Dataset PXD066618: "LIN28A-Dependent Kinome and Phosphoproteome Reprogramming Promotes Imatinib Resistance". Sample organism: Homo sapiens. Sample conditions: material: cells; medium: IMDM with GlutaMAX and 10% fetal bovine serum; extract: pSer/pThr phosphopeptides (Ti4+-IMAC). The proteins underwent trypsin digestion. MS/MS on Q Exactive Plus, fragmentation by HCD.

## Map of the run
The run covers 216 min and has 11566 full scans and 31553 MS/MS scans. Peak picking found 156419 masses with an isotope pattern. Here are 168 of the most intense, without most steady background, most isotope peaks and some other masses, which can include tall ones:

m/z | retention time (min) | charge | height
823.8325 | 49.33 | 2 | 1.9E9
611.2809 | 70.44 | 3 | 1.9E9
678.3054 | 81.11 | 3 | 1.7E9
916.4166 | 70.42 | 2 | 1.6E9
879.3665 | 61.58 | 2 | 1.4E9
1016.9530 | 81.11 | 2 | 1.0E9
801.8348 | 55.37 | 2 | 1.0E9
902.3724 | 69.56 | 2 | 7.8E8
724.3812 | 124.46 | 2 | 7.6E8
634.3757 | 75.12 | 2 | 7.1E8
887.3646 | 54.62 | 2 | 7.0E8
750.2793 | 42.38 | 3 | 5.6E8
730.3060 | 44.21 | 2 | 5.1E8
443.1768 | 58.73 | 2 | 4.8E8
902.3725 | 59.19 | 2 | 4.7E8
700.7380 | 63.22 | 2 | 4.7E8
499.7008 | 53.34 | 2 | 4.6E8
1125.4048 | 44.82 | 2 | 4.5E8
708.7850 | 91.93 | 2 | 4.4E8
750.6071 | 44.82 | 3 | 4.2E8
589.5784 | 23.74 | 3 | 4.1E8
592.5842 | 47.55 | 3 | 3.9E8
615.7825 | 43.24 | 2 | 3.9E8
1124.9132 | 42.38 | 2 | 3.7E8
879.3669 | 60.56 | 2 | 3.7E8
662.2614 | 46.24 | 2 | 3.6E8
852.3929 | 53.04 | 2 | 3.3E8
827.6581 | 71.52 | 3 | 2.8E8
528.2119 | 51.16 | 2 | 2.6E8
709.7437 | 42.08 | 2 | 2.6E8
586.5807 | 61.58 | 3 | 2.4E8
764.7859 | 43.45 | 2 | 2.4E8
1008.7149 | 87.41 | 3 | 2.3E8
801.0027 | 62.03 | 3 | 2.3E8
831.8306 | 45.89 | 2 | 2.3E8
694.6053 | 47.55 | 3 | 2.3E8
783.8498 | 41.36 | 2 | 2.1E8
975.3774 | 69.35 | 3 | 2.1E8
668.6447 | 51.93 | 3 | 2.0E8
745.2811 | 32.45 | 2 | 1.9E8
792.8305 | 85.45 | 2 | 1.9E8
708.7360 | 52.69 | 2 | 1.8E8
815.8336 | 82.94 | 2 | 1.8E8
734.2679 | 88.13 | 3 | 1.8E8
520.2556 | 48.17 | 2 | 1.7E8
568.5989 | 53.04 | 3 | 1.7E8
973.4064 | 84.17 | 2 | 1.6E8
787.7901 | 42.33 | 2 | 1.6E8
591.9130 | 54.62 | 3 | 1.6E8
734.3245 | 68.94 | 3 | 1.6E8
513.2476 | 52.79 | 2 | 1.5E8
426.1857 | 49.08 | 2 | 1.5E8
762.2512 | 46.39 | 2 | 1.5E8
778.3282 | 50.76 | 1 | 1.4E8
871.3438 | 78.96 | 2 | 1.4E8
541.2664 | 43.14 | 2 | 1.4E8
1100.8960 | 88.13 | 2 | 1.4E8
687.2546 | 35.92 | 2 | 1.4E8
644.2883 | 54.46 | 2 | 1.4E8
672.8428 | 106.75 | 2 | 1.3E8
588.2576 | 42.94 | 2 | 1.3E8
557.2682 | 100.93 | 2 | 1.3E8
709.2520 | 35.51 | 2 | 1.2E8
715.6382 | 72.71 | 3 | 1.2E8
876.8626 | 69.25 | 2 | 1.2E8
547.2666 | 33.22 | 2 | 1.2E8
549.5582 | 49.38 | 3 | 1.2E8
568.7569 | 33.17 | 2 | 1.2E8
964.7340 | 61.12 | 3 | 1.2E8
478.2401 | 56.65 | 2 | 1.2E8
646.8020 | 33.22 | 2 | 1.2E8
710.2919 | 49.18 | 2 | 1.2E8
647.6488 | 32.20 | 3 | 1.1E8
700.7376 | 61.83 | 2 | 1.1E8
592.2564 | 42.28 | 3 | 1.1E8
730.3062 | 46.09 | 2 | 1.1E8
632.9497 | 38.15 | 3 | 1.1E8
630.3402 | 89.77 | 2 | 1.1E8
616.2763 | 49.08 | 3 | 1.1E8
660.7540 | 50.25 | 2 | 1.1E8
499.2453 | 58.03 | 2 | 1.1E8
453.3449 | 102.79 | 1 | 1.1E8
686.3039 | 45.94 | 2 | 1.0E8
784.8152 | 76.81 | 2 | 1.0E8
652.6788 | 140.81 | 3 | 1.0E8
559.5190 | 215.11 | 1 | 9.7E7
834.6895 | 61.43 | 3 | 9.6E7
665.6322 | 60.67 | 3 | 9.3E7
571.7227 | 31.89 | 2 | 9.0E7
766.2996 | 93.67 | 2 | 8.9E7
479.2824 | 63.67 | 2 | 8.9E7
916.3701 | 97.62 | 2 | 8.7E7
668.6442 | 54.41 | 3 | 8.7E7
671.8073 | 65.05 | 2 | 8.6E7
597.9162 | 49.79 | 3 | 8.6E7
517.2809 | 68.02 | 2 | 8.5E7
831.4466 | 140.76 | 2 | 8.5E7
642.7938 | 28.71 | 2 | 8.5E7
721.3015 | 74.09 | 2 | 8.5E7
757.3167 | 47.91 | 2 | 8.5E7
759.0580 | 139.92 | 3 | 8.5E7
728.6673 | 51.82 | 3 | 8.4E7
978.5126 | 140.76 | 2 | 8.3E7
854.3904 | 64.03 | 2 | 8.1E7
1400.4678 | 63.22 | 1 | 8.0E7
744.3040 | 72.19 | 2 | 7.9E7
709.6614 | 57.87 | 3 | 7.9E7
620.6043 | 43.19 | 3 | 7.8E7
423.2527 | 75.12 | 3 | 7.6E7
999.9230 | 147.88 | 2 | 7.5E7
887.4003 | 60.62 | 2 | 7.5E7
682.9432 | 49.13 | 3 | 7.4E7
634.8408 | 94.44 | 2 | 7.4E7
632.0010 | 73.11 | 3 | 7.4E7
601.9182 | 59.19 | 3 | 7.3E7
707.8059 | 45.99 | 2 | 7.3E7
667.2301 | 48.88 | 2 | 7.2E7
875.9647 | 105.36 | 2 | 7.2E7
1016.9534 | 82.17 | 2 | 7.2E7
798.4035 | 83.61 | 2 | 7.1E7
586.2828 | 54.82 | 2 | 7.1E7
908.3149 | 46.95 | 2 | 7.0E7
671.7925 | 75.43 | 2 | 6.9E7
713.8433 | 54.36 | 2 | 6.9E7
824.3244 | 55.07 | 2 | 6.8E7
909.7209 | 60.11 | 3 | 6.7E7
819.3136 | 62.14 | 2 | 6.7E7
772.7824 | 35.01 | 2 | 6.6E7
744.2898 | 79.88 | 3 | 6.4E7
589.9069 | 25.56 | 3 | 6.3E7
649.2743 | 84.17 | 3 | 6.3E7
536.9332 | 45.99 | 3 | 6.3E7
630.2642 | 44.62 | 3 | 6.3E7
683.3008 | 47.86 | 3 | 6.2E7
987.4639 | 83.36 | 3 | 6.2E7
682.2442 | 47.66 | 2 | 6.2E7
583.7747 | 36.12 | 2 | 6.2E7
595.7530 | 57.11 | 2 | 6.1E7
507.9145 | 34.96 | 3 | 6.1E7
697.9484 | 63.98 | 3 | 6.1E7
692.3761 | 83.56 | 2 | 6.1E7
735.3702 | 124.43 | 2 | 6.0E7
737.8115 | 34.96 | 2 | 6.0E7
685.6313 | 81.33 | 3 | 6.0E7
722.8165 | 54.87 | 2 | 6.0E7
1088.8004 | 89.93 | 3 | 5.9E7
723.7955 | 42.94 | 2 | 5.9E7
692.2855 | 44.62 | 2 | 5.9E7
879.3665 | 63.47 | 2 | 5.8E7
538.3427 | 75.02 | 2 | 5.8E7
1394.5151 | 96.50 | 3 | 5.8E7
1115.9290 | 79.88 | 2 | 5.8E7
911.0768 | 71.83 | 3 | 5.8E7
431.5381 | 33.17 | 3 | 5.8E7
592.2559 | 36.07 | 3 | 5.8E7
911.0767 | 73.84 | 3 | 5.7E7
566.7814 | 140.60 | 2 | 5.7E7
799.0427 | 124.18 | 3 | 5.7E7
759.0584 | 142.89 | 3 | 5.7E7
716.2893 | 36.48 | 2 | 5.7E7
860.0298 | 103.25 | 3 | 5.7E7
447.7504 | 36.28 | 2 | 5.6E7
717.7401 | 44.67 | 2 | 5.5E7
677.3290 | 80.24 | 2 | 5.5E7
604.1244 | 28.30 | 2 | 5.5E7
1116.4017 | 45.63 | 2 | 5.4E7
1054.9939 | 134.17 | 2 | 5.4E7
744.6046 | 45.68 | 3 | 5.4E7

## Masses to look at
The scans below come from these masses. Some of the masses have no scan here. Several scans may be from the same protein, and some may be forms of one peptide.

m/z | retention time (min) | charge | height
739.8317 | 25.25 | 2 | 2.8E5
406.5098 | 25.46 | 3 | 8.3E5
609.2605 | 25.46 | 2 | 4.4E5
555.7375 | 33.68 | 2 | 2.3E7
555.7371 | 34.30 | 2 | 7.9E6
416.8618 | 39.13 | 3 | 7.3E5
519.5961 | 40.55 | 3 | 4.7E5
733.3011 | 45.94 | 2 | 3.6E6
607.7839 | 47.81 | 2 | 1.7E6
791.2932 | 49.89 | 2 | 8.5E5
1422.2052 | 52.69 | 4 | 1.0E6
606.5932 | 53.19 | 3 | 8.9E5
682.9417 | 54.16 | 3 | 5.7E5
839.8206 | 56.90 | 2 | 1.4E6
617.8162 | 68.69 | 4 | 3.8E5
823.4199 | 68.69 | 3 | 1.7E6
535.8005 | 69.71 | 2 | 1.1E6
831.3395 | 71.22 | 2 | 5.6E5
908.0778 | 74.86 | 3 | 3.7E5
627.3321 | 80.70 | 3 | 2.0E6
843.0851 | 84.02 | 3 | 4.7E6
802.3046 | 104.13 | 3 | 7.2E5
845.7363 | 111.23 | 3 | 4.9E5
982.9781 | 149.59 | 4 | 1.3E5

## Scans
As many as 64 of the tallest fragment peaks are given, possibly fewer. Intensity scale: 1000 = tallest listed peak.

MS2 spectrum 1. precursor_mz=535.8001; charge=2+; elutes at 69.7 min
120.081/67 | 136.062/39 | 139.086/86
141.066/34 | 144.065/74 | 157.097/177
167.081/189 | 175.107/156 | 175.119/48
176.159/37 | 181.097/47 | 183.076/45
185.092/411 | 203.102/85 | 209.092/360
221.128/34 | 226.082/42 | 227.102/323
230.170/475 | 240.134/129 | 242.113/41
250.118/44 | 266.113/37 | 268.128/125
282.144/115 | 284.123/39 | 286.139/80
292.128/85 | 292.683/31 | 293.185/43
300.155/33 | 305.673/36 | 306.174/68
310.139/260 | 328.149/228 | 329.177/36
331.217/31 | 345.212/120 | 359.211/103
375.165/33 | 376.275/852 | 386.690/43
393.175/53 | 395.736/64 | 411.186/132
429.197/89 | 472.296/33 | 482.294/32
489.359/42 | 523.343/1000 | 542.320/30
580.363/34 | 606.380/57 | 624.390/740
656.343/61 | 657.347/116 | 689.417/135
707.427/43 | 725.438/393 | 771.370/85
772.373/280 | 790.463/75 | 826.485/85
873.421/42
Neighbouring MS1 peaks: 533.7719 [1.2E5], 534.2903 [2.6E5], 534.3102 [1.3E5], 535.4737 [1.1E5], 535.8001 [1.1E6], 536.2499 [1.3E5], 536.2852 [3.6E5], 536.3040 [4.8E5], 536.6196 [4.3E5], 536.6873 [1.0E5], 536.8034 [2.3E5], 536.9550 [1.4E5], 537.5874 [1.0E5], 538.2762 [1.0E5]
Likeliest peptide: (ac)-TTTTTFK(tmt) (confidence 0.99)
From: Jupiter microtubule associated homolog 1 (JPT1, Q9UK76)
Fragment assignments:
120.081 F immonium
144.065 b1
175.107 int(TT-CO)
185.092 int(TT-H2O)
203.102 int(TT)
227.102 b2-H2O
230.170 tag ion
328.149 b3-H2O
376.275 y1
429.197 b4-H2O
523.343 y2
606.380 y3-H2O
624.390 y3
707.427 y4-H2O
725.438 y4
826.485 y5

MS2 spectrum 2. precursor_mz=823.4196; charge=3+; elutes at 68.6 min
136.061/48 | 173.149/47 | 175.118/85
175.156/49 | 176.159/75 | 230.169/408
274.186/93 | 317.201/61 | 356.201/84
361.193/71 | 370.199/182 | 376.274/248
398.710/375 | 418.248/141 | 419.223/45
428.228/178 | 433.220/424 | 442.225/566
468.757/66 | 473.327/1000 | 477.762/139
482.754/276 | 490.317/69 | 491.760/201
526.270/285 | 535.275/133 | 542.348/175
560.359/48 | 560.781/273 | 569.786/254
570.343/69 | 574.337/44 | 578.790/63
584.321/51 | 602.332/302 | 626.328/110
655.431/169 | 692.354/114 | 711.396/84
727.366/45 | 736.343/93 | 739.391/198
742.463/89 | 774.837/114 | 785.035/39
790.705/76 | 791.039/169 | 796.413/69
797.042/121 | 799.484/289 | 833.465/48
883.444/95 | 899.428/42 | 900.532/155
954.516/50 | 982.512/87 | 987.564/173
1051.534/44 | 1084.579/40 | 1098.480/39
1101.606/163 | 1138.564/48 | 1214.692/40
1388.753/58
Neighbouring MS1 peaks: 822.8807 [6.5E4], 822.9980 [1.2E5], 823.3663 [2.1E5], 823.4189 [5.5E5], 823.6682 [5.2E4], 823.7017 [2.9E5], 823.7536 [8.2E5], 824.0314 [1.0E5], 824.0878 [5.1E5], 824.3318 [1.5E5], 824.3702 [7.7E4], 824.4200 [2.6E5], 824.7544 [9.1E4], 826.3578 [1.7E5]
Likeliest peptide: (tmt)-STPSHGSVSSLNSTGSLS(ph)PK(tmt) (confidence 0.95) / (tmt)-STPSHGSVSSLNSTGS(ph)LSPK(tmt) (confidence 0.05)
The doubt is over which residue is modified.
From: Epidermal growth factor receptor substrate 15-like 1 (EPS15L1, Q9UBC2)
Fragment assignments (first sequence):
230.169 tag ion
317.201 b1
361.193 b5-H2O++
370.199 b5++
376.274 y1
398.710 b6++
418.248 b2
433.220 b7-H2O++
442.225 b7++
473.327 y2
482.754 b8-H2O++
491.760 b8++
526.270 b9-H2O++
535.275 b9++
542.348 y3-H3PO4
569.786 b10-H2O++
574.337 a4
578.790 b10++
584.321 b4-H2O
602.332 b4
626.328 b11-H2O++
655.431 y4-H3PO4
692.354 b12++
711.396 a5
739.391 b5
742.463 y5-H3PO4
796.413 b6
799.484 y6-H3PO4
883.444 b7
900.532 y7-H3PO4
954.516 a8
982.512 b8
987.564 y8-H3PO4
1051.534 b9-H2O
1101.606 y9-H3PO4
1138.564 b10-H2O
1214.692 y10-H3PO4
1388.753 y12-H3PO4

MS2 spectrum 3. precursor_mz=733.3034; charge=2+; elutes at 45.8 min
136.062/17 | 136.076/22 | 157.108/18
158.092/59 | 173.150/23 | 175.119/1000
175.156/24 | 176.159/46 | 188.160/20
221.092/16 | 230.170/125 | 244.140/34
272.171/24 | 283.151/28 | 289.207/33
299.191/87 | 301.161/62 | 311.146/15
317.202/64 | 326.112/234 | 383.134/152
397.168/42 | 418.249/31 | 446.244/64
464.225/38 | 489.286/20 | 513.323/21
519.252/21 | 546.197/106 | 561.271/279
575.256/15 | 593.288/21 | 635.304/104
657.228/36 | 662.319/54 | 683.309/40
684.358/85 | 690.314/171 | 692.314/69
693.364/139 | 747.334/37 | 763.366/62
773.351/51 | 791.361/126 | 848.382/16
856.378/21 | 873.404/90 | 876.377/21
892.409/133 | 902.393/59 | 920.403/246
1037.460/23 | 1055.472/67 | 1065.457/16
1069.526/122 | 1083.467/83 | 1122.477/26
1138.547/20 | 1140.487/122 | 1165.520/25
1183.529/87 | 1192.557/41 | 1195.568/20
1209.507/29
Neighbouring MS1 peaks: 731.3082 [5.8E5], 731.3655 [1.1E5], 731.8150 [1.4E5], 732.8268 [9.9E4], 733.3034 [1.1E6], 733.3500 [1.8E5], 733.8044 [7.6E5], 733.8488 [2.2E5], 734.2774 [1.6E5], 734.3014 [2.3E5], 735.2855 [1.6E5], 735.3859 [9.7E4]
Likeliest peptide: (tmt)-SEDETEYGC(triox)R (confidence 0.90)
From: Ceramide transfer protein (CERT1, Q9Y5P4)
Fragment assignments:
136.076 Y immonium
157.108 y1-H2O
158.092 y1-NH3
175.119 y1
221.092 int(YG)
230.170 tag ion
289.207 a1
317.202 b1
326.112 y2
383.134 y3
418.249 a2
446.244 b2
546.197 y4
561.271 b3
657.228 y5-H2O
662.319 a4
690.314 b4
763.366 a5
773.351 b5-H2O
791.361 b5
892.409 a6
902.393 b6-H2O
920.403 b6
1055.472 a7
1065.457 b7-H2O
1083.467 b7
1122.477 b8-H2O
1140.487 b8

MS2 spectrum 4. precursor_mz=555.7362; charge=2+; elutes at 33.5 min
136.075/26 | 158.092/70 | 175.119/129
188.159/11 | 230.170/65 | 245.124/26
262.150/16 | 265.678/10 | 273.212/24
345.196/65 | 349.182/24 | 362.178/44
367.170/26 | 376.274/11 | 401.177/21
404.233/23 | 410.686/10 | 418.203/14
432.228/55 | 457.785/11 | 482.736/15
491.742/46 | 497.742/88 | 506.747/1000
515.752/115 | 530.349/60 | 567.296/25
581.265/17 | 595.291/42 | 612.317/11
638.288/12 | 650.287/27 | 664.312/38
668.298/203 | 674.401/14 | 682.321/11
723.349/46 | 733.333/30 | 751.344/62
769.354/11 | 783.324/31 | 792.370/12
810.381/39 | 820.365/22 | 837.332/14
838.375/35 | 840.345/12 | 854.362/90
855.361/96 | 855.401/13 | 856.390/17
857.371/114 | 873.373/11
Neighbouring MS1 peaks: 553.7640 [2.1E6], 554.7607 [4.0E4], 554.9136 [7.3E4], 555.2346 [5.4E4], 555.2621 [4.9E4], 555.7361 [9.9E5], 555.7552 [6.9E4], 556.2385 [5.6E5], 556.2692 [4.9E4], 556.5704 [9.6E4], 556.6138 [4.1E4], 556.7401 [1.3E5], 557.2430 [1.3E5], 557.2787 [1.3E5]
Likeliest peptide: (tmt)-DSYS(ph)SSR (confidence 0.60) / (tmt)-DSYSS(ph)SR (confidence 0.35)
The doubt is over which residue is modified.
From: RNA-binding motif protein, X chromosome (RBMX, P38159) (or a close relative)
Fragment assignments (first sequence):
136.075 Y immonium
158.092 y1-NH3
175.119 y1
230.170 tag ion
245.124 y2-NH3
262.150 y2
345.196 b1
349.182 y3
404.233 a2
418.203 y4-H3PO4
432.228 b2
506.747 p-H3PO4++
567.296 a3
581.265 y5-H3PO4
595.291 b3
664.312 b4-H3PO4
668.298 y6-H3PO4
751.344 b5-H3PO4
838.375 b6-H3PO4

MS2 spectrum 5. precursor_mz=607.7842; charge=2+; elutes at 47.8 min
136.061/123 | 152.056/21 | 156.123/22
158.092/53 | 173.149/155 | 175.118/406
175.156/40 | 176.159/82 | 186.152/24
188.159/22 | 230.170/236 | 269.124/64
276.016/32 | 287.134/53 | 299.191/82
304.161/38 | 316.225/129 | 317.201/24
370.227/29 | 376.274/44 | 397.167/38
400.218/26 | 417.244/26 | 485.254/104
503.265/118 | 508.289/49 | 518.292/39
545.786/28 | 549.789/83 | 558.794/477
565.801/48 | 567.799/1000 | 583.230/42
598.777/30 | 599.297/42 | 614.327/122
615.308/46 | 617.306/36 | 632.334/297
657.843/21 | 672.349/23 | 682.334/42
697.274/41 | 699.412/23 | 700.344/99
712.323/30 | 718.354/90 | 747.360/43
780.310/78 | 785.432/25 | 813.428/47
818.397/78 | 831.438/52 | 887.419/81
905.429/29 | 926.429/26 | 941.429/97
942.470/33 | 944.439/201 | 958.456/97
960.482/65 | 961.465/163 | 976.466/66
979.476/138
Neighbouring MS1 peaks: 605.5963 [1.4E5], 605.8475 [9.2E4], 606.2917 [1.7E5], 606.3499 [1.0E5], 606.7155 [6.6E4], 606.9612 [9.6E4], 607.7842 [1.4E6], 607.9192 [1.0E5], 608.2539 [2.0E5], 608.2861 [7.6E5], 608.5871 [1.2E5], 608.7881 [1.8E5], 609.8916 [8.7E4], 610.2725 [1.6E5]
Likeliest peptide: (tmt)-S(ph)ADNTLER (confidence 0.99)
From: Membrane-associated guanylate kinase, WW and PDZ domain-containing protein 1 (MAGI1, Q96QZ7)
Fragment assignments:
158.092 y1-NH3
175.118 y1
230.170 tag ion
287.134 y2-NH3
304.161 y2
370.227 b2-H3PO4
397.167 b1
400.218 y3-NH3
417.244 y3
485.254 b3-H3PO4
518.292 y4
558.794 p-H3PO4++
583.230 b3
598.777 p-H2O++
599.297 b4-H3PO4
614.327 y5-H2O
615.308 y5-NH3
632.334 y5
697.274 b4
700.344 b5-H3PO4
747.360 y6
780.310 b5-H2O
813.428 b6-H3PO4
818.397 y7
942.470 b7-H3PO4

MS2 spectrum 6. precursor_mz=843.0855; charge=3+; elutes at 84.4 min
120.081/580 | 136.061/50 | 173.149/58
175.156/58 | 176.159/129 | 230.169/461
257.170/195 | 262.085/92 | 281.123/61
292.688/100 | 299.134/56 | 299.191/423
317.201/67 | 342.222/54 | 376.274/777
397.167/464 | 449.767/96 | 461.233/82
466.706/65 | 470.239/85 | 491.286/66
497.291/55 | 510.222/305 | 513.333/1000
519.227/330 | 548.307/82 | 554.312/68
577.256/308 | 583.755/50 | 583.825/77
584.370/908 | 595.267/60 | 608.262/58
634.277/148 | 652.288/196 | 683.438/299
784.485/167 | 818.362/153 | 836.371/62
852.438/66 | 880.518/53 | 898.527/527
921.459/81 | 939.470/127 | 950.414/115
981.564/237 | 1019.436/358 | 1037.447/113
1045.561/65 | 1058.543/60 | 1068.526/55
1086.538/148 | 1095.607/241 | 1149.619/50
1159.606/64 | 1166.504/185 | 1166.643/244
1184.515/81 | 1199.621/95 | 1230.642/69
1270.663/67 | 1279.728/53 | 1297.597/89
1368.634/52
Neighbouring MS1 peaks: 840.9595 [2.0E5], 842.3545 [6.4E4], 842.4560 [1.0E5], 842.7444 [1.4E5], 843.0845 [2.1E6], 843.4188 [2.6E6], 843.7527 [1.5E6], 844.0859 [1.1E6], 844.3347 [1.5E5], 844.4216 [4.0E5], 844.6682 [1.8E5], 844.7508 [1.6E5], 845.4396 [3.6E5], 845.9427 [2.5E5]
Likeliest peptide: (tmt)-S(ph)PTGPSNSFLANM(ox)GGTVAHK(tmt) (confidence 0.99)
From: Splicing factor 45 (RBM17, Q96I25)
Fragment assignments:
120.081 F immonium
230.169 tag ion
257.170 y2++
262.085 int(NM(ox))
281.123 int(PSN-H2O)
292.688 y3++
299.134 int(PSN)
342.222 y4++
376.274 y1
397.167 b1
449.767 y7++
497.291 b3-H3PO4
513.333 y2
554.312 b4-H3PO4
577.256 b3-H2O
584.370 y3
595.267 b3
634.277 b4-H2O
652.288 b4
683.438 y4
784.485 y5
818.362 b6-H2O
836.371 b6
852.438 b7-H3PO4
880.518 y7-H2O
898.527 y7
939.470 b8-H3PO4
950.414 b7
981.564 y8-CH4SO
1019.436 b8-H2O
1037.447 b8
1045.561 y8
1086.538 b9-H3PO4
1095.607 y9-CH4SO
1159.606 y9
1166.504 b9-H2O
1166.643 y10-CH4SO
1184.515 b9
1199.621 b10-H3PO4
1230.642 y10
1270.663 b11-H3PO4
1279.728 y11-CH4SO
1297.597 b10
1368.634 b11

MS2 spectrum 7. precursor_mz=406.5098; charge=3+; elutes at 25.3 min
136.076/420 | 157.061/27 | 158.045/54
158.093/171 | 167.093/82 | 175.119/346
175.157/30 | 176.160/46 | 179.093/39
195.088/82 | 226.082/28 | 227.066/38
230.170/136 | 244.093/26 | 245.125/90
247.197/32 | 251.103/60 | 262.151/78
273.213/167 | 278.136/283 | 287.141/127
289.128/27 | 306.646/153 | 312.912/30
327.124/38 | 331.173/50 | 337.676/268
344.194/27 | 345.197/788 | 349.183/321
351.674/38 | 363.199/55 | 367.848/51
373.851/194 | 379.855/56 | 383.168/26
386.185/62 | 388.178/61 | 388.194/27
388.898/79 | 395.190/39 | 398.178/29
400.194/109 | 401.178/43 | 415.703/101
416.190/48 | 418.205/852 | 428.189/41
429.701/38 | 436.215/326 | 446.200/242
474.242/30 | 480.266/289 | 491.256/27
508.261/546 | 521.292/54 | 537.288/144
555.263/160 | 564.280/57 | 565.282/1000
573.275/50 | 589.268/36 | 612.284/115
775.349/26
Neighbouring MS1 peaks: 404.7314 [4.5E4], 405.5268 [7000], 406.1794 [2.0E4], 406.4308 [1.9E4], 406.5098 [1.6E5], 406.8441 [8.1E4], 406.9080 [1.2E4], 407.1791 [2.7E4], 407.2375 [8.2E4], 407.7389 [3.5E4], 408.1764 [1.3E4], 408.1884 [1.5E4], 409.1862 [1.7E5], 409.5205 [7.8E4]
Likeliest peptide: (tmt)-DYGHS(ph)SSR (confidence 0.95)
From: RNA-binding motif protein, X chromosome (RBMX, P38159) (or a close relative)
Fragment assignments:
136.076 Y immonium
158.093 y1-NH3
167.093 int(GH-CO)
175.119 y1
195.088 int(GH)
230.170 tag ion
245.125 y2-NH3
262.151 y2
278.136 y5-H3PO4++
306.646 y6-H3PO4++
327.124 y5++
331.173 y3-H2O
345.197 b1
349.183 y3
351.674 b4++
373.851 p-H3PO4+++
386.185 b5-H3PO4++
388.178 y7-H3PO4++
418.205 y4-H3PO4
429.701 b6-H3PO4++
480.266 a2
508.261 b2
537.288 a3
555.263 y5-H3PO4
565.282 b3
612.284 y6-H3PO4
775.349 y7-H3PO4

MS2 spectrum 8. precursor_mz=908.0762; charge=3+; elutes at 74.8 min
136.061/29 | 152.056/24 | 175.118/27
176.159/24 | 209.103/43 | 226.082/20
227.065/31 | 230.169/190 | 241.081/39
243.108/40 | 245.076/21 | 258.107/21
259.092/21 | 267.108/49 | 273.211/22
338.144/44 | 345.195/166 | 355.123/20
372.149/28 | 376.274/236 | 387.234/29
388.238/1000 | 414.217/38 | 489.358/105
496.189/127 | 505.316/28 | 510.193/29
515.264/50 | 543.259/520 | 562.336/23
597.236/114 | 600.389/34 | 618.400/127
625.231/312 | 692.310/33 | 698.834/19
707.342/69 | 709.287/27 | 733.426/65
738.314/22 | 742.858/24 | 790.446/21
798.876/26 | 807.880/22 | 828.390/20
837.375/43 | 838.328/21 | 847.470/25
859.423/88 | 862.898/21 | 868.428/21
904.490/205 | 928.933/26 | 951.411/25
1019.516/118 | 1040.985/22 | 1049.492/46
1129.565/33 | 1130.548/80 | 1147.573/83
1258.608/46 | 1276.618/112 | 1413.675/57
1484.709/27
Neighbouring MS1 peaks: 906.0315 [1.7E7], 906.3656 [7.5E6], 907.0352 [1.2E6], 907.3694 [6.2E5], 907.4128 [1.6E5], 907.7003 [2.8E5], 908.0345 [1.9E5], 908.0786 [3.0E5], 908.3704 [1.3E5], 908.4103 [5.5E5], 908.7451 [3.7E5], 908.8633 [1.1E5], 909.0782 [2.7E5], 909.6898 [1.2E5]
Likeliest peptide: (tmt)-DC(triox)ELENQEAHEQDGNDELK(tmt) (confidence 0.90)
From: SAFB-like transcription modulator (SLTM, Q9NWH9)
Fragment assignments:
209.103 int(AH)
227.065 int(DE-H2O)
230.169 tag ion
243.108 int(NQ)
245.076 int(DE)
258.107 int(QE)
267.108 int(HE)
338.144 int(EAH)
345.195 b1
372.149 int(ENQ)
376.274 y1
489.358 y2
496.189 b2
510.193 int(HEQD)
597.236 a3
600.389 y3-H2O
618.400 y3
625.231 b3
698.834 y10-NH3++
707.342 y10++
733.426 y4
738.314 b4
742.858 y11++
847.470 y5
862.898 y13-NH3++
904.490 y6
1019.516 y7
1040.985 y16-NH3++
1049.492 y16++
1129.565 y8-H2O
1130.548 y8-NH3
1147.573 y8
1258.608 y9-H2O
1276.618 y9
1413.675 y10
1484.709 y11

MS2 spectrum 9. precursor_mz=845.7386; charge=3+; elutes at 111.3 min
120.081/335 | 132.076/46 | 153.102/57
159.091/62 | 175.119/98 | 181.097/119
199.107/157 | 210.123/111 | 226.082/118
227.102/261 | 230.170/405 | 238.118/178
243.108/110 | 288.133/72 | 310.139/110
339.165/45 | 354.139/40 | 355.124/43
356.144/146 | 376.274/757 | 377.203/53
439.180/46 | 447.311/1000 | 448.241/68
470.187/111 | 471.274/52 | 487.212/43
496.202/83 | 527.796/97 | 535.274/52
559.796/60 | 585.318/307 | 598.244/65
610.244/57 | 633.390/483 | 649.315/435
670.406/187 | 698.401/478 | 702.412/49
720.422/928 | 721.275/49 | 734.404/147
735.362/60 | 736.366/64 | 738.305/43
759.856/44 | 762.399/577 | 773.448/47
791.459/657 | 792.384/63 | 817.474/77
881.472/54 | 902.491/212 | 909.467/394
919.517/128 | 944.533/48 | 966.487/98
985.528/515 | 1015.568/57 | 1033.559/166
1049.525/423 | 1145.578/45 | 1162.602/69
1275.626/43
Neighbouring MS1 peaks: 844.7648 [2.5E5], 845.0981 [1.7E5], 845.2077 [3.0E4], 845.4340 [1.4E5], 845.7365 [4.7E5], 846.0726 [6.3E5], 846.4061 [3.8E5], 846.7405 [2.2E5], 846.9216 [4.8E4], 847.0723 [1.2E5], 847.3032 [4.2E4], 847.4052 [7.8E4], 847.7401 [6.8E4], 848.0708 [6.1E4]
Likeliest peptide: (tmt)-M(ox)ASNIFGT(ph)PEENQASWAK(tmt) (confidence 0.99)
From: Jupiter microtubule associated homolog 1 (JPT1, Q9UK76)
Fragment assignments:
120.081 F immonium
159.091 W immonium
199.107 int(PE-CO)
227.102 int(PE)
230.170 tag ion
243.108 int(NQ)
356.144 int(PEE)
376.274 y1
377.203 b1
447.311 y2
448.241 b2
470.187 int(PEEN)
471.274 b3-CH4SO
535.274 b3
585.318 b4-CH4SO
598.244 int(PEENQ)
633.390 y3
649.315 b4
698.401 b5-CH4SO
702.412 y4-H2O
720.422 y4
734.404 a5
736.366 y11-H3PO4++
762.399 b5
773.448 y5-H2O
791.459 y5
881.472 a6
902.491 y6-NH3
909.467 b6
919.517 y6
966.487 b7
1033.559 y7
1049.525 b8-H3PO4
1145.578 y8-NH3
1162.602 y8
1275.626 b10-H3PO4

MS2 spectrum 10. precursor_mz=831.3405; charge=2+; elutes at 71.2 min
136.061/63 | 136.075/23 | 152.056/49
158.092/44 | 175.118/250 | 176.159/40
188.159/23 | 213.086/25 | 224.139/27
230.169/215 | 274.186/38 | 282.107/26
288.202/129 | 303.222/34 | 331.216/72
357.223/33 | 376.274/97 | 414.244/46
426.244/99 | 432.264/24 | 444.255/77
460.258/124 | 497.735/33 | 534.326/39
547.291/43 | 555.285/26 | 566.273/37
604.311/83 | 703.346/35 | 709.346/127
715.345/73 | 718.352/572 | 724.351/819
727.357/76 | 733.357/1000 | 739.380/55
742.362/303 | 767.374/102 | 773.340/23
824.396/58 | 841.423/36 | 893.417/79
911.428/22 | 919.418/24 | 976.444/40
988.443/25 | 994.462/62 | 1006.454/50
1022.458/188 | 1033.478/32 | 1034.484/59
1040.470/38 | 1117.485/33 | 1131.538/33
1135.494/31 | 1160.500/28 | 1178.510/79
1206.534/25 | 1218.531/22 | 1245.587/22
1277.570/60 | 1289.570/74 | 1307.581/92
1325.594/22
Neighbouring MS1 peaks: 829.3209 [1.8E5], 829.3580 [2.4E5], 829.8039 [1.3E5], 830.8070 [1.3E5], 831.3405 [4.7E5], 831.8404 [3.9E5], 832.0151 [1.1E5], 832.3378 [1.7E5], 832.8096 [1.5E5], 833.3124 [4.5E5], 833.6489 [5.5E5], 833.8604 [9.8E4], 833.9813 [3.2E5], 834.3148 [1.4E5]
Likeliest peptide: (tmt)-TESGYGSES(ph)S(ph)LR (confidence 0.60) / (tmt)-TESGYGS(ph)ESS(ph)LR (confidence 0.35)
The doubt is over which residue is modified.
From: Ceramide transfer protein (CERT1, Q9Y5P4)
Fragment assignments (first sequence):
136.075 Y immonium
158.092 y1-NH3
175.118 y1
230.169 tag ion
288.202 y2
303.222 a1
331.216 b1
357.223 y3-H3PO4
432.264 a2
460.258 b2
547.291 b3
604.311 b4
739.380 a5
767.374 b5
824.396 b6
893.417 b7-H2O
911.428 b7
1022.458 b8-H2O
1040.470 b8

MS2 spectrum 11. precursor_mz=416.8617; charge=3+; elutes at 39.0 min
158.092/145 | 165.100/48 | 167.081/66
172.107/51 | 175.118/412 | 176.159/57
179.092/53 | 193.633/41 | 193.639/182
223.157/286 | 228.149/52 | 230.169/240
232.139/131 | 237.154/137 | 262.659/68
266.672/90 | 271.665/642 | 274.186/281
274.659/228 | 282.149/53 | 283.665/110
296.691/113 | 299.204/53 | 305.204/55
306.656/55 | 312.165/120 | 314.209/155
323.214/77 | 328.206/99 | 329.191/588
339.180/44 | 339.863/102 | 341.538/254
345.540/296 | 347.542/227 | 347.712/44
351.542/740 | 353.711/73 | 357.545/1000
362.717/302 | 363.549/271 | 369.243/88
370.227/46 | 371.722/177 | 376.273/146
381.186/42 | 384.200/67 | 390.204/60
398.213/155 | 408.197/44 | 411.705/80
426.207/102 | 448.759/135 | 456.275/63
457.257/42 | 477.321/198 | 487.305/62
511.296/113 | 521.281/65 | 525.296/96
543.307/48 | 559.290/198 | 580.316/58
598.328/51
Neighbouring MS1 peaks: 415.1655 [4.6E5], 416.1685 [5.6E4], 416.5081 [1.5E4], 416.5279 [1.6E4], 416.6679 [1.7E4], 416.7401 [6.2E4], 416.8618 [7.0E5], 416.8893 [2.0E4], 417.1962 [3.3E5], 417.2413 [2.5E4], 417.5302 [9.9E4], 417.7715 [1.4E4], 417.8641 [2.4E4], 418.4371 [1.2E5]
Likeliest peptide: (tmt)-RSS(ph)LS(ph)PGR (confidence 0.60) / (tmt)-RS(ph)SLS(ph)PGR (confidence 0.35)
The doubt is over which residue is modified.
From: Probable ATP-dependent RNA helicase DDX23 (DDX23, Q9BUQ8)
Fragment assignments (first sequence):
158.092 y1-NH3
165.100 y3++
175.118 y1
193.639 b1++
228.149 b2-H2O++
230.169 tag ion
232.139 y2
237.154 b2++
271.665 b3-H3PO4++
312.165 y3-NH3
328.206 b4-H3PO4++
329.191 y3
384.200 p-H3PO4+++
398.213 y4-H3PO4
411.705 b5-H3PO4++
456.275 b2-NH3
511.296 y5-H3PO4

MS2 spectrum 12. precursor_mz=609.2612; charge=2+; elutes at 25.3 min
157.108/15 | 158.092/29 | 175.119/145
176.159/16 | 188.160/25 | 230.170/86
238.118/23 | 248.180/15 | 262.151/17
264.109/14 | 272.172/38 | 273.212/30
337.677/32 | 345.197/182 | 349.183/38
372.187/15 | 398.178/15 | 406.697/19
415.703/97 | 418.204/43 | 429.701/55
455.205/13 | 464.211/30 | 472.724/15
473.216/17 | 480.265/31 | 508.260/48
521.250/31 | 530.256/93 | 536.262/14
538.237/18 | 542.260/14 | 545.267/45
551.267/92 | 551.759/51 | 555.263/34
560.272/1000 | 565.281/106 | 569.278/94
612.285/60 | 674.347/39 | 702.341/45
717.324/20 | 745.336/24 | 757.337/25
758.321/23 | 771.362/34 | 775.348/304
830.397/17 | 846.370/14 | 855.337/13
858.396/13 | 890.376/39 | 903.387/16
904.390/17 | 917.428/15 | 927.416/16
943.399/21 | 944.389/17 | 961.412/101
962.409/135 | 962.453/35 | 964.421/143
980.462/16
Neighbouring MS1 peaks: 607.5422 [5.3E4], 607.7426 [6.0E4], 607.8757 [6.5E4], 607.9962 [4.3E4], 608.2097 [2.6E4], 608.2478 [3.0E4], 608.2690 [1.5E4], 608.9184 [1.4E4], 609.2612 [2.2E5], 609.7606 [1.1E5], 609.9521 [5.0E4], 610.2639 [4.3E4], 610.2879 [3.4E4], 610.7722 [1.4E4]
The same neutral mass as scan 7, at another charge and at about the same time. Shared peaks include scan 7's b1, b2, b3, y1, y2 and y3.
Likeliest peptide: (tmt)-DYGHS(ph)SSR (confidence 0.95) / (tmt)-DYGHSS(ph)SR (confidence 0.05)
The doubt is over which residue is modified.
From: RNA-binding motif protein, X chromosome (RBMX, P38159) (or a close relative)
Fragment assignments (first sequence):
157.108 y1-H2O
158.092 y1-NH3
175.119 y1
230.170 tag ion
262.151 y2
345.197 b1
349.183 y3
418.204 y4-H3PO4
429.701 b6-H3PO4++
473.216 b7-H3PO4++
480.265 a2
508.260 b2
555.263 y5-H3PO4
560.272 p-H3PO4++
565.281 b3
612.285 y6-H3PO4
674.347 a4
702.341 b4
771.362 b5-H3PO4
775.348 y7-H3PO4
858.396 b6-H3PO4

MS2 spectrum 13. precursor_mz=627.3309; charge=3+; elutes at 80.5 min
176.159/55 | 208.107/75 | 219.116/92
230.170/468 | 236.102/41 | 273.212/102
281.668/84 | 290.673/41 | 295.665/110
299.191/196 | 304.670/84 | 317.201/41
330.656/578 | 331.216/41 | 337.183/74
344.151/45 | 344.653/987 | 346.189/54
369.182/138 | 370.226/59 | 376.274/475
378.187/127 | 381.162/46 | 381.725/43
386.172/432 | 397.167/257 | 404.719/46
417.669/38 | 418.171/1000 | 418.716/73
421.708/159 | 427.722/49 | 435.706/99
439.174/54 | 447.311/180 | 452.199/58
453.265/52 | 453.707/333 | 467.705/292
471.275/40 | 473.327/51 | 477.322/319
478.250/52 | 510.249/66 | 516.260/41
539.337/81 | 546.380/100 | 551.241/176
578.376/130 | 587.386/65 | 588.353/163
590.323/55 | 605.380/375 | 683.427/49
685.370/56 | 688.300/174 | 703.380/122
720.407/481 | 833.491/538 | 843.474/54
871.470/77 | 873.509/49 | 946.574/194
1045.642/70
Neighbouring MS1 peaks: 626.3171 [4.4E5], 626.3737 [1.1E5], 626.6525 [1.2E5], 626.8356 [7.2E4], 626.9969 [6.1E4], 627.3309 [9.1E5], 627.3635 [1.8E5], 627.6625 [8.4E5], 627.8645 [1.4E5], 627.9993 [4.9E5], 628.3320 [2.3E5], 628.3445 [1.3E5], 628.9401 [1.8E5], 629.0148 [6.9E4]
Likeliest peptide: (tmt)-S(ph)PGHM(ox)VILDQTK(tmt) (confidence 0.99)
From: SAFB-like transcription modulator (SLTM, Q9NWH9)
Fragment assignments:
230.170 tag ion
295.665 b4-H3PO4++
344.653 b4++
369.182 b5-H3PO4++
376.274 y1
397.167 b1
418.171 b5++
418.716 b6-H3PO4++
439.174 int(PGHM(ox))
453.265 b3-H3PO4
467.705 b6++
477.322 y2
551.241 b3
588.353 y3-NH3
590.323 b4-H3PO4
605.380 y3
685.370 y10-NH3++
688.300 b4
703.380 y4-NH3
720.407 y4
833.491 y5
946.574 y6
1045.642 y7

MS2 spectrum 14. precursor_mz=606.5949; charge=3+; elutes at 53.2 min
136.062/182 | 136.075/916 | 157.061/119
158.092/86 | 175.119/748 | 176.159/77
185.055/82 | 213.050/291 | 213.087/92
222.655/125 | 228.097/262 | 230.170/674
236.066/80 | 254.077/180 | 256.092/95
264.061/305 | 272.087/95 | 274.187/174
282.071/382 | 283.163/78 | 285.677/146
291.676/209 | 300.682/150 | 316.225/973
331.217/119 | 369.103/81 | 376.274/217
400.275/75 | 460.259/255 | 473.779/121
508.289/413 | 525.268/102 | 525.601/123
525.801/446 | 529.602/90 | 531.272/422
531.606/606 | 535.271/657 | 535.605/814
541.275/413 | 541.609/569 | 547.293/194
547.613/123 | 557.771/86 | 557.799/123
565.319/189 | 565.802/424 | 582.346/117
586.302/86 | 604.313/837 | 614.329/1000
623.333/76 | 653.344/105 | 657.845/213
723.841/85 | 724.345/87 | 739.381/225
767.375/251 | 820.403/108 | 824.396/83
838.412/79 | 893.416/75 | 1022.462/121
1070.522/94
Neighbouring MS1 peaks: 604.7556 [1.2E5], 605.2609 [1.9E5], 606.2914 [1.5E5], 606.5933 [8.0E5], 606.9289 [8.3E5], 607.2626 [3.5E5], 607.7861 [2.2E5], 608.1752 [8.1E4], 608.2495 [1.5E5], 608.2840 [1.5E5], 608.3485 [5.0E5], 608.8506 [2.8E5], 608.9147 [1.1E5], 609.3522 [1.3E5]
Likeliest peptide: (tmt)-TESGYGS(ph)ESS(ph)LRR (confidence 0.60) / (tmt)-TESGYGS(ph)ES(ph)SLRR (confidence 0.30) / (tmt)-TESGYGSES(ph)S(ph)LRR (confidence 0.10)
The doubt is over which residue is modified.
From: Ceramide transfer protein (CERT1, Q9Y5P4)
Fragment assignments (first sequence):
136.075 Y immonium
158.092 y1-NH3
175.119 y1
222.655 y3++
230.170 tag ion
300.682 y5-H3PO4++
331.217 b1
460.259 b2
547.293 b3
586.302 b4-H2O
604.313 b4
739.381 a5
767.375 b5
824.396 b6
893.416 b7-H3PO4
1022.462 b8-H3PO4

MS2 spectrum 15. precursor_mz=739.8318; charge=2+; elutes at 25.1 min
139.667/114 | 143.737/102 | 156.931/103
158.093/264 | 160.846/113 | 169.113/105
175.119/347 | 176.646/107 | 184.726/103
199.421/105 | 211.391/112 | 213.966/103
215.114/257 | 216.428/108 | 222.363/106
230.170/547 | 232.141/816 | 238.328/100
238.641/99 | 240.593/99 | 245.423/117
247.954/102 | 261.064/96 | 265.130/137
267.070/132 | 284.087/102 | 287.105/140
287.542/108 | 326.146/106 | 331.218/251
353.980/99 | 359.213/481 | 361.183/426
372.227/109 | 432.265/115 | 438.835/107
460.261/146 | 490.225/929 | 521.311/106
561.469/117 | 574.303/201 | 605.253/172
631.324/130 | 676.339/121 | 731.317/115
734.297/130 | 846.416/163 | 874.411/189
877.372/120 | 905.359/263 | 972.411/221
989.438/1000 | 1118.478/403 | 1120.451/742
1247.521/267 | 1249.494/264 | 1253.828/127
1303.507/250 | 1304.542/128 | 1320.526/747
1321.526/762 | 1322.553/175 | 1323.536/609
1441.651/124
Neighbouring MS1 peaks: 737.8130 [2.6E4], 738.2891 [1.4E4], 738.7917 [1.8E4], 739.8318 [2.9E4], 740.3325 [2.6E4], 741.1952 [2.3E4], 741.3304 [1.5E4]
Likeliest peptide: (tmt)-ETNGNEDEEGR (confidence 0.99)
From: Probable ATP-dependent RNA helicase DDX23 (DDX23, Q9BUQ8)
Fragment assignments:
158.093 y1-NH3
175.119 y1
215.114 y2-NH3
230.170 tag ion
232.141 y2
331.218 a1
359.213 b1
361.183 y3
432.265 a2
460.261 b2
490.225 y4
574.303 b3
605.253 y5
631.324 b4
731.317 p-NH3++
734.297 y6
846.416 a6
874.411 b6
905.359 y8
972.411 b7-NH3
989.438 b7
1118.478 b8
1120.451 y10
1247.521 b9
1304.542 b10

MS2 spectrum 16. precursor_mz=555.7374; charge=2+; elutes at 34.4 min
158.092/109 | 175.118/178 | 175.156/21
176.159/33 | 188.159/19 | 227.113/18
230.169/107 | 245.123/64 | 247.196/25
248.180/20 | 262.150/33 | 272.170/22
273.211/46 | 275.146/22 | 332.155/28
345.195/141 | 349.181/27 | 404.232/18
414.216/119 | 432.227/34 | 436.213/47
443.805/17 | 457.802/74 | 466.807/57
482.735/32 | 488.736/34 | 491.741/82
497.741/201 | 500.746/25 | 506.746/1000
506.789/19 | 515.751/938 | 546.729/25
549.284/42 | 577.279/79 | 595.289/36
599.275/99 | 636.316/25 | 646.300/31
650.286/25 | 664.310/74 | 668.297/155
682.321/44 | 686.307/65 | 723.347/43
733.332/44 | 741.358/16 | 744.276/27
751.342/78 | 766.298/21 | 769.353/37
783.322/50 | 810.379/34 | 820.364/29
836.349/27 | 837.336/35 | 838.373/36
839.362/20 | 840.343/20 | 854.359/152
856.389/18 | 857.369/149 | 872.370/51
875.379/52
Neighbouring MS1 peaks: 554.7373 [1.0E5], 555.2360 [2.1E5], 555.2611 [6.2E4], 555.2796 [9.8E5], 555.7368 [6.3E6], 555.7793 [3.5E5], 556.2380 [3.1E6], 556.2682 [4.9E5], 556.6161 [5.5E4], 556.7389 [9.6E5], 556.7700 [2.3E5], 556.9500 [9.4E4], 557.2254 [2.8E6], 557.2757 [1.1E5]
Likeliest peptide: (tmt)-DS(ph)YSSSR (confidence 0.98)
From: RNA-binding motif protein, X chromosome (RBMX, P38159) (or a close relative)
Fragment assignments:
158.092 y1-NH3
175.118 y1
230.169 tag ion
245.123 y2-NH3
262.150 y2
332.155 y3-NH3
345.195 b1
349.181 y3
414.216 b2-H3PO4
436.213 y4
506.746 p-H3PO4++
546.729 p-H2O++
577.279 b3-H3PO4
599.275 y5
664.310 b4-H3PO4
668.297 y6-H3PO4
744.276 b4-H2O
751.342 b5-H3PO4
838.373 b6-H3PO4

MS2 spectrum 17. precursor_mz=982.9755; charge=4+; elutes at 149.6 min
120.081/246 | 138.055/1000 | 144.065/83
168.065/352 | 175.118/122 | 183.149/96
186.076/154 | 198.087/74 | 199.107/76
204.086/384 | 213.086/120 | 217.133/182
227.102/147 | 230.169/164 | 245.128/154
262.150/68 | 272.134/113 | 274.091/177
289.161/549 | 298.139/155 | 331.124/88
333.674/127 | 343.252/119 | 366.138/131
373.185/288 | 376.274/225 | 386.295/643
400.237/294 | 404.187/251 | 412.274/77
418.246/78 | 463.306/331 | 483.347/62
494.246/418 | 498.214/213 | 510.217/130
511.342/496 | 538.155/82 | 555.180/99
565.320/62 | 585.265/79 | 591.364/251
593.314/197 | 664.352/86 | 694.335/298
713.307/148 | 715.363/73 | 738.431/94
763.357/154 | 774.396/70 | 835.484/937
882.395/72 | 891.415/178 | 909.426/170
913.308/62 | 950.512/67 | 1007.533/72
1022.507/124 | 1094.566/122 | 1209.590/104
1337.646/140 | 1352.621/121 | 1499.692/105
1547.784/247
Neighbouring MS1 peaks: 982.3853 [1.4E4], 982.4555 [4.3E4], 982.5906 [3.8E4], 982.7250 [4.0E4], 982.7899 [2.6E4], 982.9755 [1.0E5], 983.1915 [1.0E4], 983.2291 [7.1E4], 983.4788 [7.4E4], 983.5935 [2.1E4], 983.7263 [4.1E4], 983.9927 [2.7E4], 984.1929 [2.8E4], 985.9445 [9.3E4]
Likeliest peptide: (tmt)-ST(ph)PVSQLGSADFPEAPDPFQPLGADSGDPFQSK(tmt) at M+1 (confidence 0.65) / (tmt)-S(ph)TPVSQLGSADFPEAPDPFQPLGADSGDPFQSK(tmt) at M+1 (confidence 0.35)
The doubt is over which residue is modified.
From: Epidermal growth factor receptor substrate 15-like 1 (EPS15L1, Q9UBC2)
Fragment assignments (first sequence):
120.081 F immonium
230.169 tag ion
298.139 int(PEA)
331.124 int(GSAD)
373.185 int(PFQ)
376.274 y1
400.237 b2-H3PO4
418.246 y5++
463.306 y2
498.214 b2
510.217 int(PEAPD)
585.265 int(PDPFQ)
591.364 y3
694.335 b4
738.431 y4
763.357 b5-H2O
774.396 y13++
835.484 y5
891.415 b6-H2O
909.426 b6
950.512 y6
1007.533 y7
1022.507 b7
1094.566 y8
1209.590 y9
1337.646 y11
1352.621 b11
1499.692 b12
1547.784 y13

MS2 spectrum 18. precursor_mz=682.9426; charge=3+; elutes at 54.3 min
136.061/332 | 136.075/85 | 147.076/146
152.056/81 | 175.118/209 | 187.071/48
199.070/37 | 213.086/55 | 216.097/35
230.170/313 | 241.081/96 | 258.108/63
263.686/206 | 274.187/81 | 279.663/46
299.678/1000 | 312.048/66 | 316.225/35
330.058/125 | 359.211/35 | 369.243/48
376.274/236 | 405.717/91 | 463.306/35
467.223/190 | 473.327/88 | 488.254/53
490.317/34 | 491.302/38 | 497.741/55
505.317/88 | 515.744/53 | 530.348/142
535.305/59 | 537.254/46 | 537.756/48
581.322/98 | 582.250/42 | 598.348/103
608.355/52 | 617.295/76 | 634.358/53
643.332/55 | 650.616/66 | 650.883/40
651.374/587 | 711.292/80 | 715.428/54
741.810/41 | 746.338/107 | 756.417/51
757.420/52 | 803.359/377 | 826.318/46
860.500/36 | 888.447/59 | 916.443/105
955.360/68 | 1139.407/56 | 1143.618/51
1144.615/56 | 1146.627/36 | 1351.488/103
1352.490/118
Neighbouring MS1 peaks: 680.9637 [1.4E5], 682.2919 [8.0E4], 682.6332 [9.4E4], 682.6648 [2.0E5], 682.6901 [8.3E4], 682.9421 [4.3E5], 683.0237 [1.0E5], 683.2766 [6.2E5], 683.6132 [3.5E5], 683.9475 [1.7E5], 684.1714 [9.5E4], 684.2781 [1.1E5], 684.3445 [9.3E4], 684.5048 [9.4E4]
Likeliest peptide: (tmt)-RPDPDS(ph)DEDEDYER (confidence 0.99)
From: Splicing factor 45 (RBM17, Q96I25)
Fragment assignments:
136.075 Y immonium
175.118 y1
230.170 tag ion
299.678 b3++
405.717 b5++
467.223 y3
497.741 b7-H3PO4++
581.322 b3-NH3
582.250 y4
598.348 b3
711.292 y5
741.810 b11-H3PO4++
826.318 y6
955.360 y7
1139.407 y9-H3PO4
1351.488 y11-H3PO4
1352.490 y11-H3PO4 isotope
Probably co-isolated: (tmt)-NQGGGLSSSGAGEGQGPK(tmt) (3+, m/z 682.69): y1 376.274, y2 473.327, y3 530.348, b5 643.332, y5 715.428, b6 756.417

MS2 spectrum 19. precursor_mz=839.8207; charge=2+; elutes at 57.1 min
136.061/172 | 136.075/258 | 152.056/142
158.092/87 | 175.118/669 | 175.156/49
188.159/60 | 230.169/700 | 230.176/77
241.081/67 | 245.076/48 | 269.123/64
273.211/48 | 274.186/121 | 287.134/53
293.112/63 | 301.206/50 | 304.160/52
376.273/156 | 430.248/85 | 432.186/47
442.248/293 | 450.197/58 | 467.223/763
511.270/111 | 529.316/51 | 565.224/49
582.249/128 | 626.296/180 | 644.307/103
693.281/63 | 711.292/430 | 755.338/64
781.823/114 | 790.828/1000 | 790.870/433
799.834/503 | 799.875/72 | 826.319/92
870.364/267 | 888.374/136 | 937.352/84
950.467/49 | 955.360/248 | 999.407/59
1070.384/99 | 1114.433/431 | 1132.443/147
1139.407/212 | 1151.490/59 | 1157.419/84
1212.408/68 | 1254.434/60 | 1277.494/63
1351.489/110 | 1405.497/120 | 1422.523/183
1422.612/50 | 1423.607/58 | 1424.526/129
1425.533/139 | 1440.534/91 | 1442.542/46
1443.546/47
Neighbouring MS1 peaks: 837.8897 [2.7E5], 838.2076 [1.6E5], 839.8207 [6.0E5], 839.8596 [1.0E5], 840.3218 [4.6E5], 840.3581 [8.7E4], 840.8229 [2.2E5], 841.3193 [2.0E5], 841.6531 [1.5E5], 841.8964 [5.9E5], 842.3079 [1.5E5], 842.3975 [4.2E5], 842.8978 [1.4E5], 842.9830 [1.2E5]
Against scan 18, this peptide measures about 368.18 Da lighter. Shared peaks include scan 18's y1, y3, y4, y5, y6 and y7.
Likeliest peptide: (tmt)-PDS(ph)DEDEDYER (confidence 0.99)
From: Splicing factor 45 (RBM17, Q96I25)
Fragment assignments:
136.075 Y immonium
158.092 y1-NH3
175.118 y1
230.169 tag ion
245.076 int(DE)
287.134 y2-NH3
293.112 int(YE)
304.160 y2
442.248 b2
450.197 y3-NH3
467.223 y3
511.270 b3-H3PO4
565.224 y4-NH3
582.249 y4
626.296 b4-H3PO4
693.281 y5-H2O
711.292 y5
755.338 b5-H3PO4
790.828 p-H3PO4++
826.319 y6
870.364 b6-H3PO4
937.352 y7-H2O
955.360 y7
999.407 b7-H3PO4
1070.384 y8
1114.433 b8-H3PO4
1139.407 y9-H3PO4
1212.408 b8
1254.434 y10-H3PO4
1277.494 b9-H3PO4

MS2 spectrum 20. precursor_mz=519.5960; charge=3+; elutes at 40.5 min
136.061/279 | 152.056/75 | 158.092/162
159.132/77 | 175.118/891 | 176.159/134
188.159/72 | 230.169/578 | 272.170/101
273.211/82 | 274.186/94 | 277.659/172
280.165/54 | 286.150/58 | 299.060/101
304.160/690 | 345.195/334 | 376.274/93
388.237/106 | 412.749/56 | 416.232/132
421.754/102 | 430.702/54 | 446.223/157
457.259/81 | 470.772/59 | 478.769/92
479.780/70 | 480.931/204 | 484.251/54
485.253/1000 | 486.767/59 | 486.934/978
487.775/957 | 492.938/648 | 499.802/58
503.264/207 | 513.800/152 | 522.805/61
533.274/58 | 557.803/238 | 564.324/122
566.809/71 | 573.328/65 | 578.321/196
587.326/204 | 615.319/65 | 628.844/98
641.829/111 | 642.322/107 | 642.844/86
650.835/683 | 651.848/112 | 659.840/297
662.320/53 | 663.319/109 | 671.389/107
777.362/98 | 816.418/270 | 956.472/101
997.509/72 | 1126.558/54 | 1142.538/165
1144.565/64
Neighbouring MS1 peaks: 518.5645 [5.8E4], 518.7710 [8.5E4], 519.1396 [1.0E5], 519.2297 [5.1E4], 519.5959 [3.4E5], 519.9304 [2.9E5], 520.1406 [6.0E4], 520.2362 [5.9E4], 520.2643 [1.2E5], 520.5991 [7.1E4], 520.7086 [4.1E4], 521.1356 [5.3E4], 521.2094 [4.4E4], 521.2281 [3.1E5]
Likeliest peptide: (tmt)-DAS(ph)PSK(tmt)EER (confidence 0.75) / (tmt)-DASPS(ph)K(tmt)EER (confidence 0.25)
The doubt is over which residue is modified.
From: Probable ATP-dependent RNA helicase DDX23 (DDX23, Q9BUQ8)
Fragment assignments (first sequence):
158.092 y1-NH3
175.118 y1
230.169 tag ion
286.150 y2-H2O
304.160 y2
345.195 b1
388.237 a2
416.232 b2
478.769 y6-H2O++
485.253 b3-H3PO4
486.934 p-H3PO4+++
487.775 y6++
513.800 b6-H3PO4++
557.803 y8-H3PO4++
578.321 b7-H3PO4++
642.844 b8-H3PO4++
671.389 int(PSK(tmt)E)

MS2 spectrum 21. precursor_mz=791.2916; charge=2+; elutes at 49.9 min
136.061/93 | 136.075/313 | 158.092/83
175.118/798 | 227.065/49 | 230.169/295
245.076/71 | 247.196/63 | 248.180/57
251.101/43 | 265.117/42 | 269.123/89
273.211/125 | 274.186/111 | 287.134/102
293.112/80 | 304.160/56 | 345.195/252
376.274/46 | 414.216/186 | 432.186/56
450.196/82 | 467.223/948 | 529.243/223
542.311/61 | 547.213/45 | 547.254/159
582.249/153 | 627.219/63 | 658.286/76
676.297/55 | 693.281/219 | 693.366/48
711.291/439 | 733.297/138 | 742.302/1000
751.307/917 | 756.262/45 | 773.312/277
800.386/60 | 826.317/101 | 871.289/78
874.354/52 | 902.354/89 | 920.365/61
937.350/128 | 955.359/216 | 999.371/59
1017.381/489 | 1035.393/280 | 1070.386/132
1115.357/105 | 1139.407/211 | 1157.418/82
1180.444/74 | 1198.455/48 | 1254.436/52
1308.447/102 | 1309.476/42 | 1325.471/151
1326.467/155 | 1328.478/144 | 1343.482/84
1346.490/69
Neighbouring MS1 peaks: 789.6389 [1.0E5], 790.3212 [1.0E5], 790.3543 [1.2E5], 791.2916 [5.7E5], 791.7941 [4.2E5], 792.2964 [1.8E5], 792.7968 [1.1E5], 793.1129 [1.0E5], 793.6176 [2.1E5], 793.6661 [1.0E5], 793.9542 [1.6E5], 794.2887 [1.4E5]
Against scan 19, the neutral mass is about 97.06 Da lighter. Shared peaks include scan 19's y1, y2, y3, y4, y5, y6, y7 and y8. Shifted by that mass: scan 19's b2 to 345.195 (b1 here), b8 to 1115.357 (b7 here).
Likeliest peptide: (tmt)-DS(ph)DEDEDYER (confidence 0.99)
From: Splicing factor 45 (RBM17, Q96I25)
Fragment assignments:
136.075 Y immonium
158.092 y1-NH3
175.118 y1
227.065 int(DE-H2O)
230.169 tag ion
245.076 int(DE)
265.117 int(YE-CO)
287.134 y2-NH3
293.112 int(YE)
304.160 y2
345.195 b1
414.216 b2-H3PO4
450.196 y3-NH3
467.223 y3
529.243 b3-H3PO4
582.249 y4
627.219 b3
658.286 b4-H3PO4
693.281 y5-H2O
711.291 y5
742.302 p-H3PO4++
756.262 b4
773.312 b5-H3PO4
826.317 y6
871.289 b5
902.354 b6-H3PO4
937.350 y7-H2O
955.359 y7
1017.381 b7-H3PO4
1070.386 y8
1115.357 b7
1139.407 y9-H3PO4
1180.444 b8-H3PO4
1309.476 b9-H3PO4

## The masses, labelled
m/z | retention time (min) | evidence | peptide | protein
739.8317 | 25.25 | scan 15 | (tmt)-ETNGNEDEEGR | DDX23
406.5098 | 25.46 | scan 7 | (tmt)-DYGHS(ph)SSR | RBMX (or a close relative)
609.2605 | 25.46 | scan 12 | (tmt)-DYGHS(ph)SSR (site uncertain) | RBMX (or a close relative)
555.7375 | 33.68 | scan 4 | (tmt)-DSYS(ph)SSR (site uncertain) | RBMX (or a close relative)
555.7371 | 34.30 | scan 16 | (tmt)-DS(ph)YSSSR | RBMX (or a close relative)
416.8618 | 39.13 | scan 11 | (tmt)-RSS(ph)LS(ph)PGR (site uncertain) | DDX23
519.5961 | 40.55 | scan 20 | (tmt)-DAS(ph)PSK(tmt)EER (site uncertain) | DDX23
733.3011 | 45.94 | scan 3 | (tmt)-SEDETEYGC(triox)R | CERT1
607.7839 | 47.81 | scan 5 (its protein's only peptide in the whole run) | (tmt)-S(ph)ADNTLER | MAGI1 (rests on one peptide)
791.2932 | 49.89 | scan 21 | (tmt)-DS(ph)DEDEDYER | RBM17
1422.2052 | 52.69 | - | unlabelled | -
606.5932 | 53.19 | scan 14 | (tmt)-TESGYGS(ph)ESS(ph)LRR (site uncertain) | CERT1
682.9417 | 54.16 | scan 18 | (tmt)-RPDPDS(ph)DEDEDYER | RBM17
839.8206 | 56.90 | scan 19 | (tmt)-PDS(ph)DEDEDYER | RBM17
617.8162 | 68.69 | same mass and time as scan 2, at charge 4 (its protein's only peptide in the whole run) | (tmt)-STPSHGSVSSLNSTGSLS(ph)PK(tmt) (site uncertain) | EPS15L1 (rests on one peptide)
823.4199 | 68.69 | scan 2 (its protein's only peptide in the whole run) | (tmt)-STPSHGSVSSLNSTGSLS(ph)PK(tmt) (site uncertain) | EPS15L1 (rests on one peptide)
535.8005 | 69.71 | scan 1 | (ac)-TTTTTFK(tmt) | JPT1
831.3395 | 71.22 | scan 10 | (tmt)-TESGYGSES(ph)S(ph)LR (site uncertain) | CERT1
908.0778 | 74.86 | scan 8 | (tmt)-DC(triox)ELENQEAHEQDGNDELK(tmt) | SLTM
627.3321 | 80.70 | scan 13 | (tmt)-S(ph)PGHM(ox)VILDQTK(tmt) | SLTM
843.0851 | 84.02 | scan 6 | (tmt)-S(ph)PTGPSNSFLANM(ox)GGTVAHK(tmt) | RBM17
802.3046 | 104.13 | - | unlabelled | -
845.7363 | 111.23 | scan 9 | (tmt)-M(ox)ASNIFGT(ph)PEENQASWAK(tmt) | JPT1
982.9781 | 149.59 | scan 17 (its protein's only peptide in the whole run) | (tmt)-ST(ph)PVSQLGSADFPEAPDPFQPLGADSGDPFQSK(tmt) at M+1 (site uncertain) | EPS15L1 (rests on one peptide)

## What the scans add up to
- Scans 1 and 9: 2 peptides of Jupiter microtubule associated homolog 1 (JPT1, Q9UK76). These scans cover residues 2-8 and 47-64 of its 154 residues.
- Scans 2 and 17: 2 peptides of Epidermal growth factor receptor substrate 15-like 1 (EPS15L1, Q9UBC2). These scans cover residues 238-257 and 796-828 of its 864 residues.
- Scans 3, 10 and 14: 3 peptides of Ceramide transfer protein (CERT1, Q9Y5P4). These scans cover residues 57-66 and 117-129 of its 624 residues.
- Scans 4, 7, 12 and 16: 2 peptides of RNA-binding motif protein, X chromosome (RBMX, P38159). These scans cover residues 245-252 and 325-331 of its 391 residues. Each could also come from a close relative.
- Scans 6, 18, 19 and 21: 4 peptides of Splicing factor 45 (RBM17, Q96I25). These scans cover residues 150-163 and 222-241 of its 401 residues.
- Scans 8 and 13: 2 peptides of SAFB-like transcription modulator (SLTM, Q9NWH9). These scans cover residues 106-124 and 553-564 of its 1034 residues.
- Scans 11, 15 and 20: 3 peptides of Probable ATP-dependent RNA helicase DDX23 (DDX23, Q9BUQ8). These scans cover residues 12-20, 105-112 and 224-234 of its 820 residues.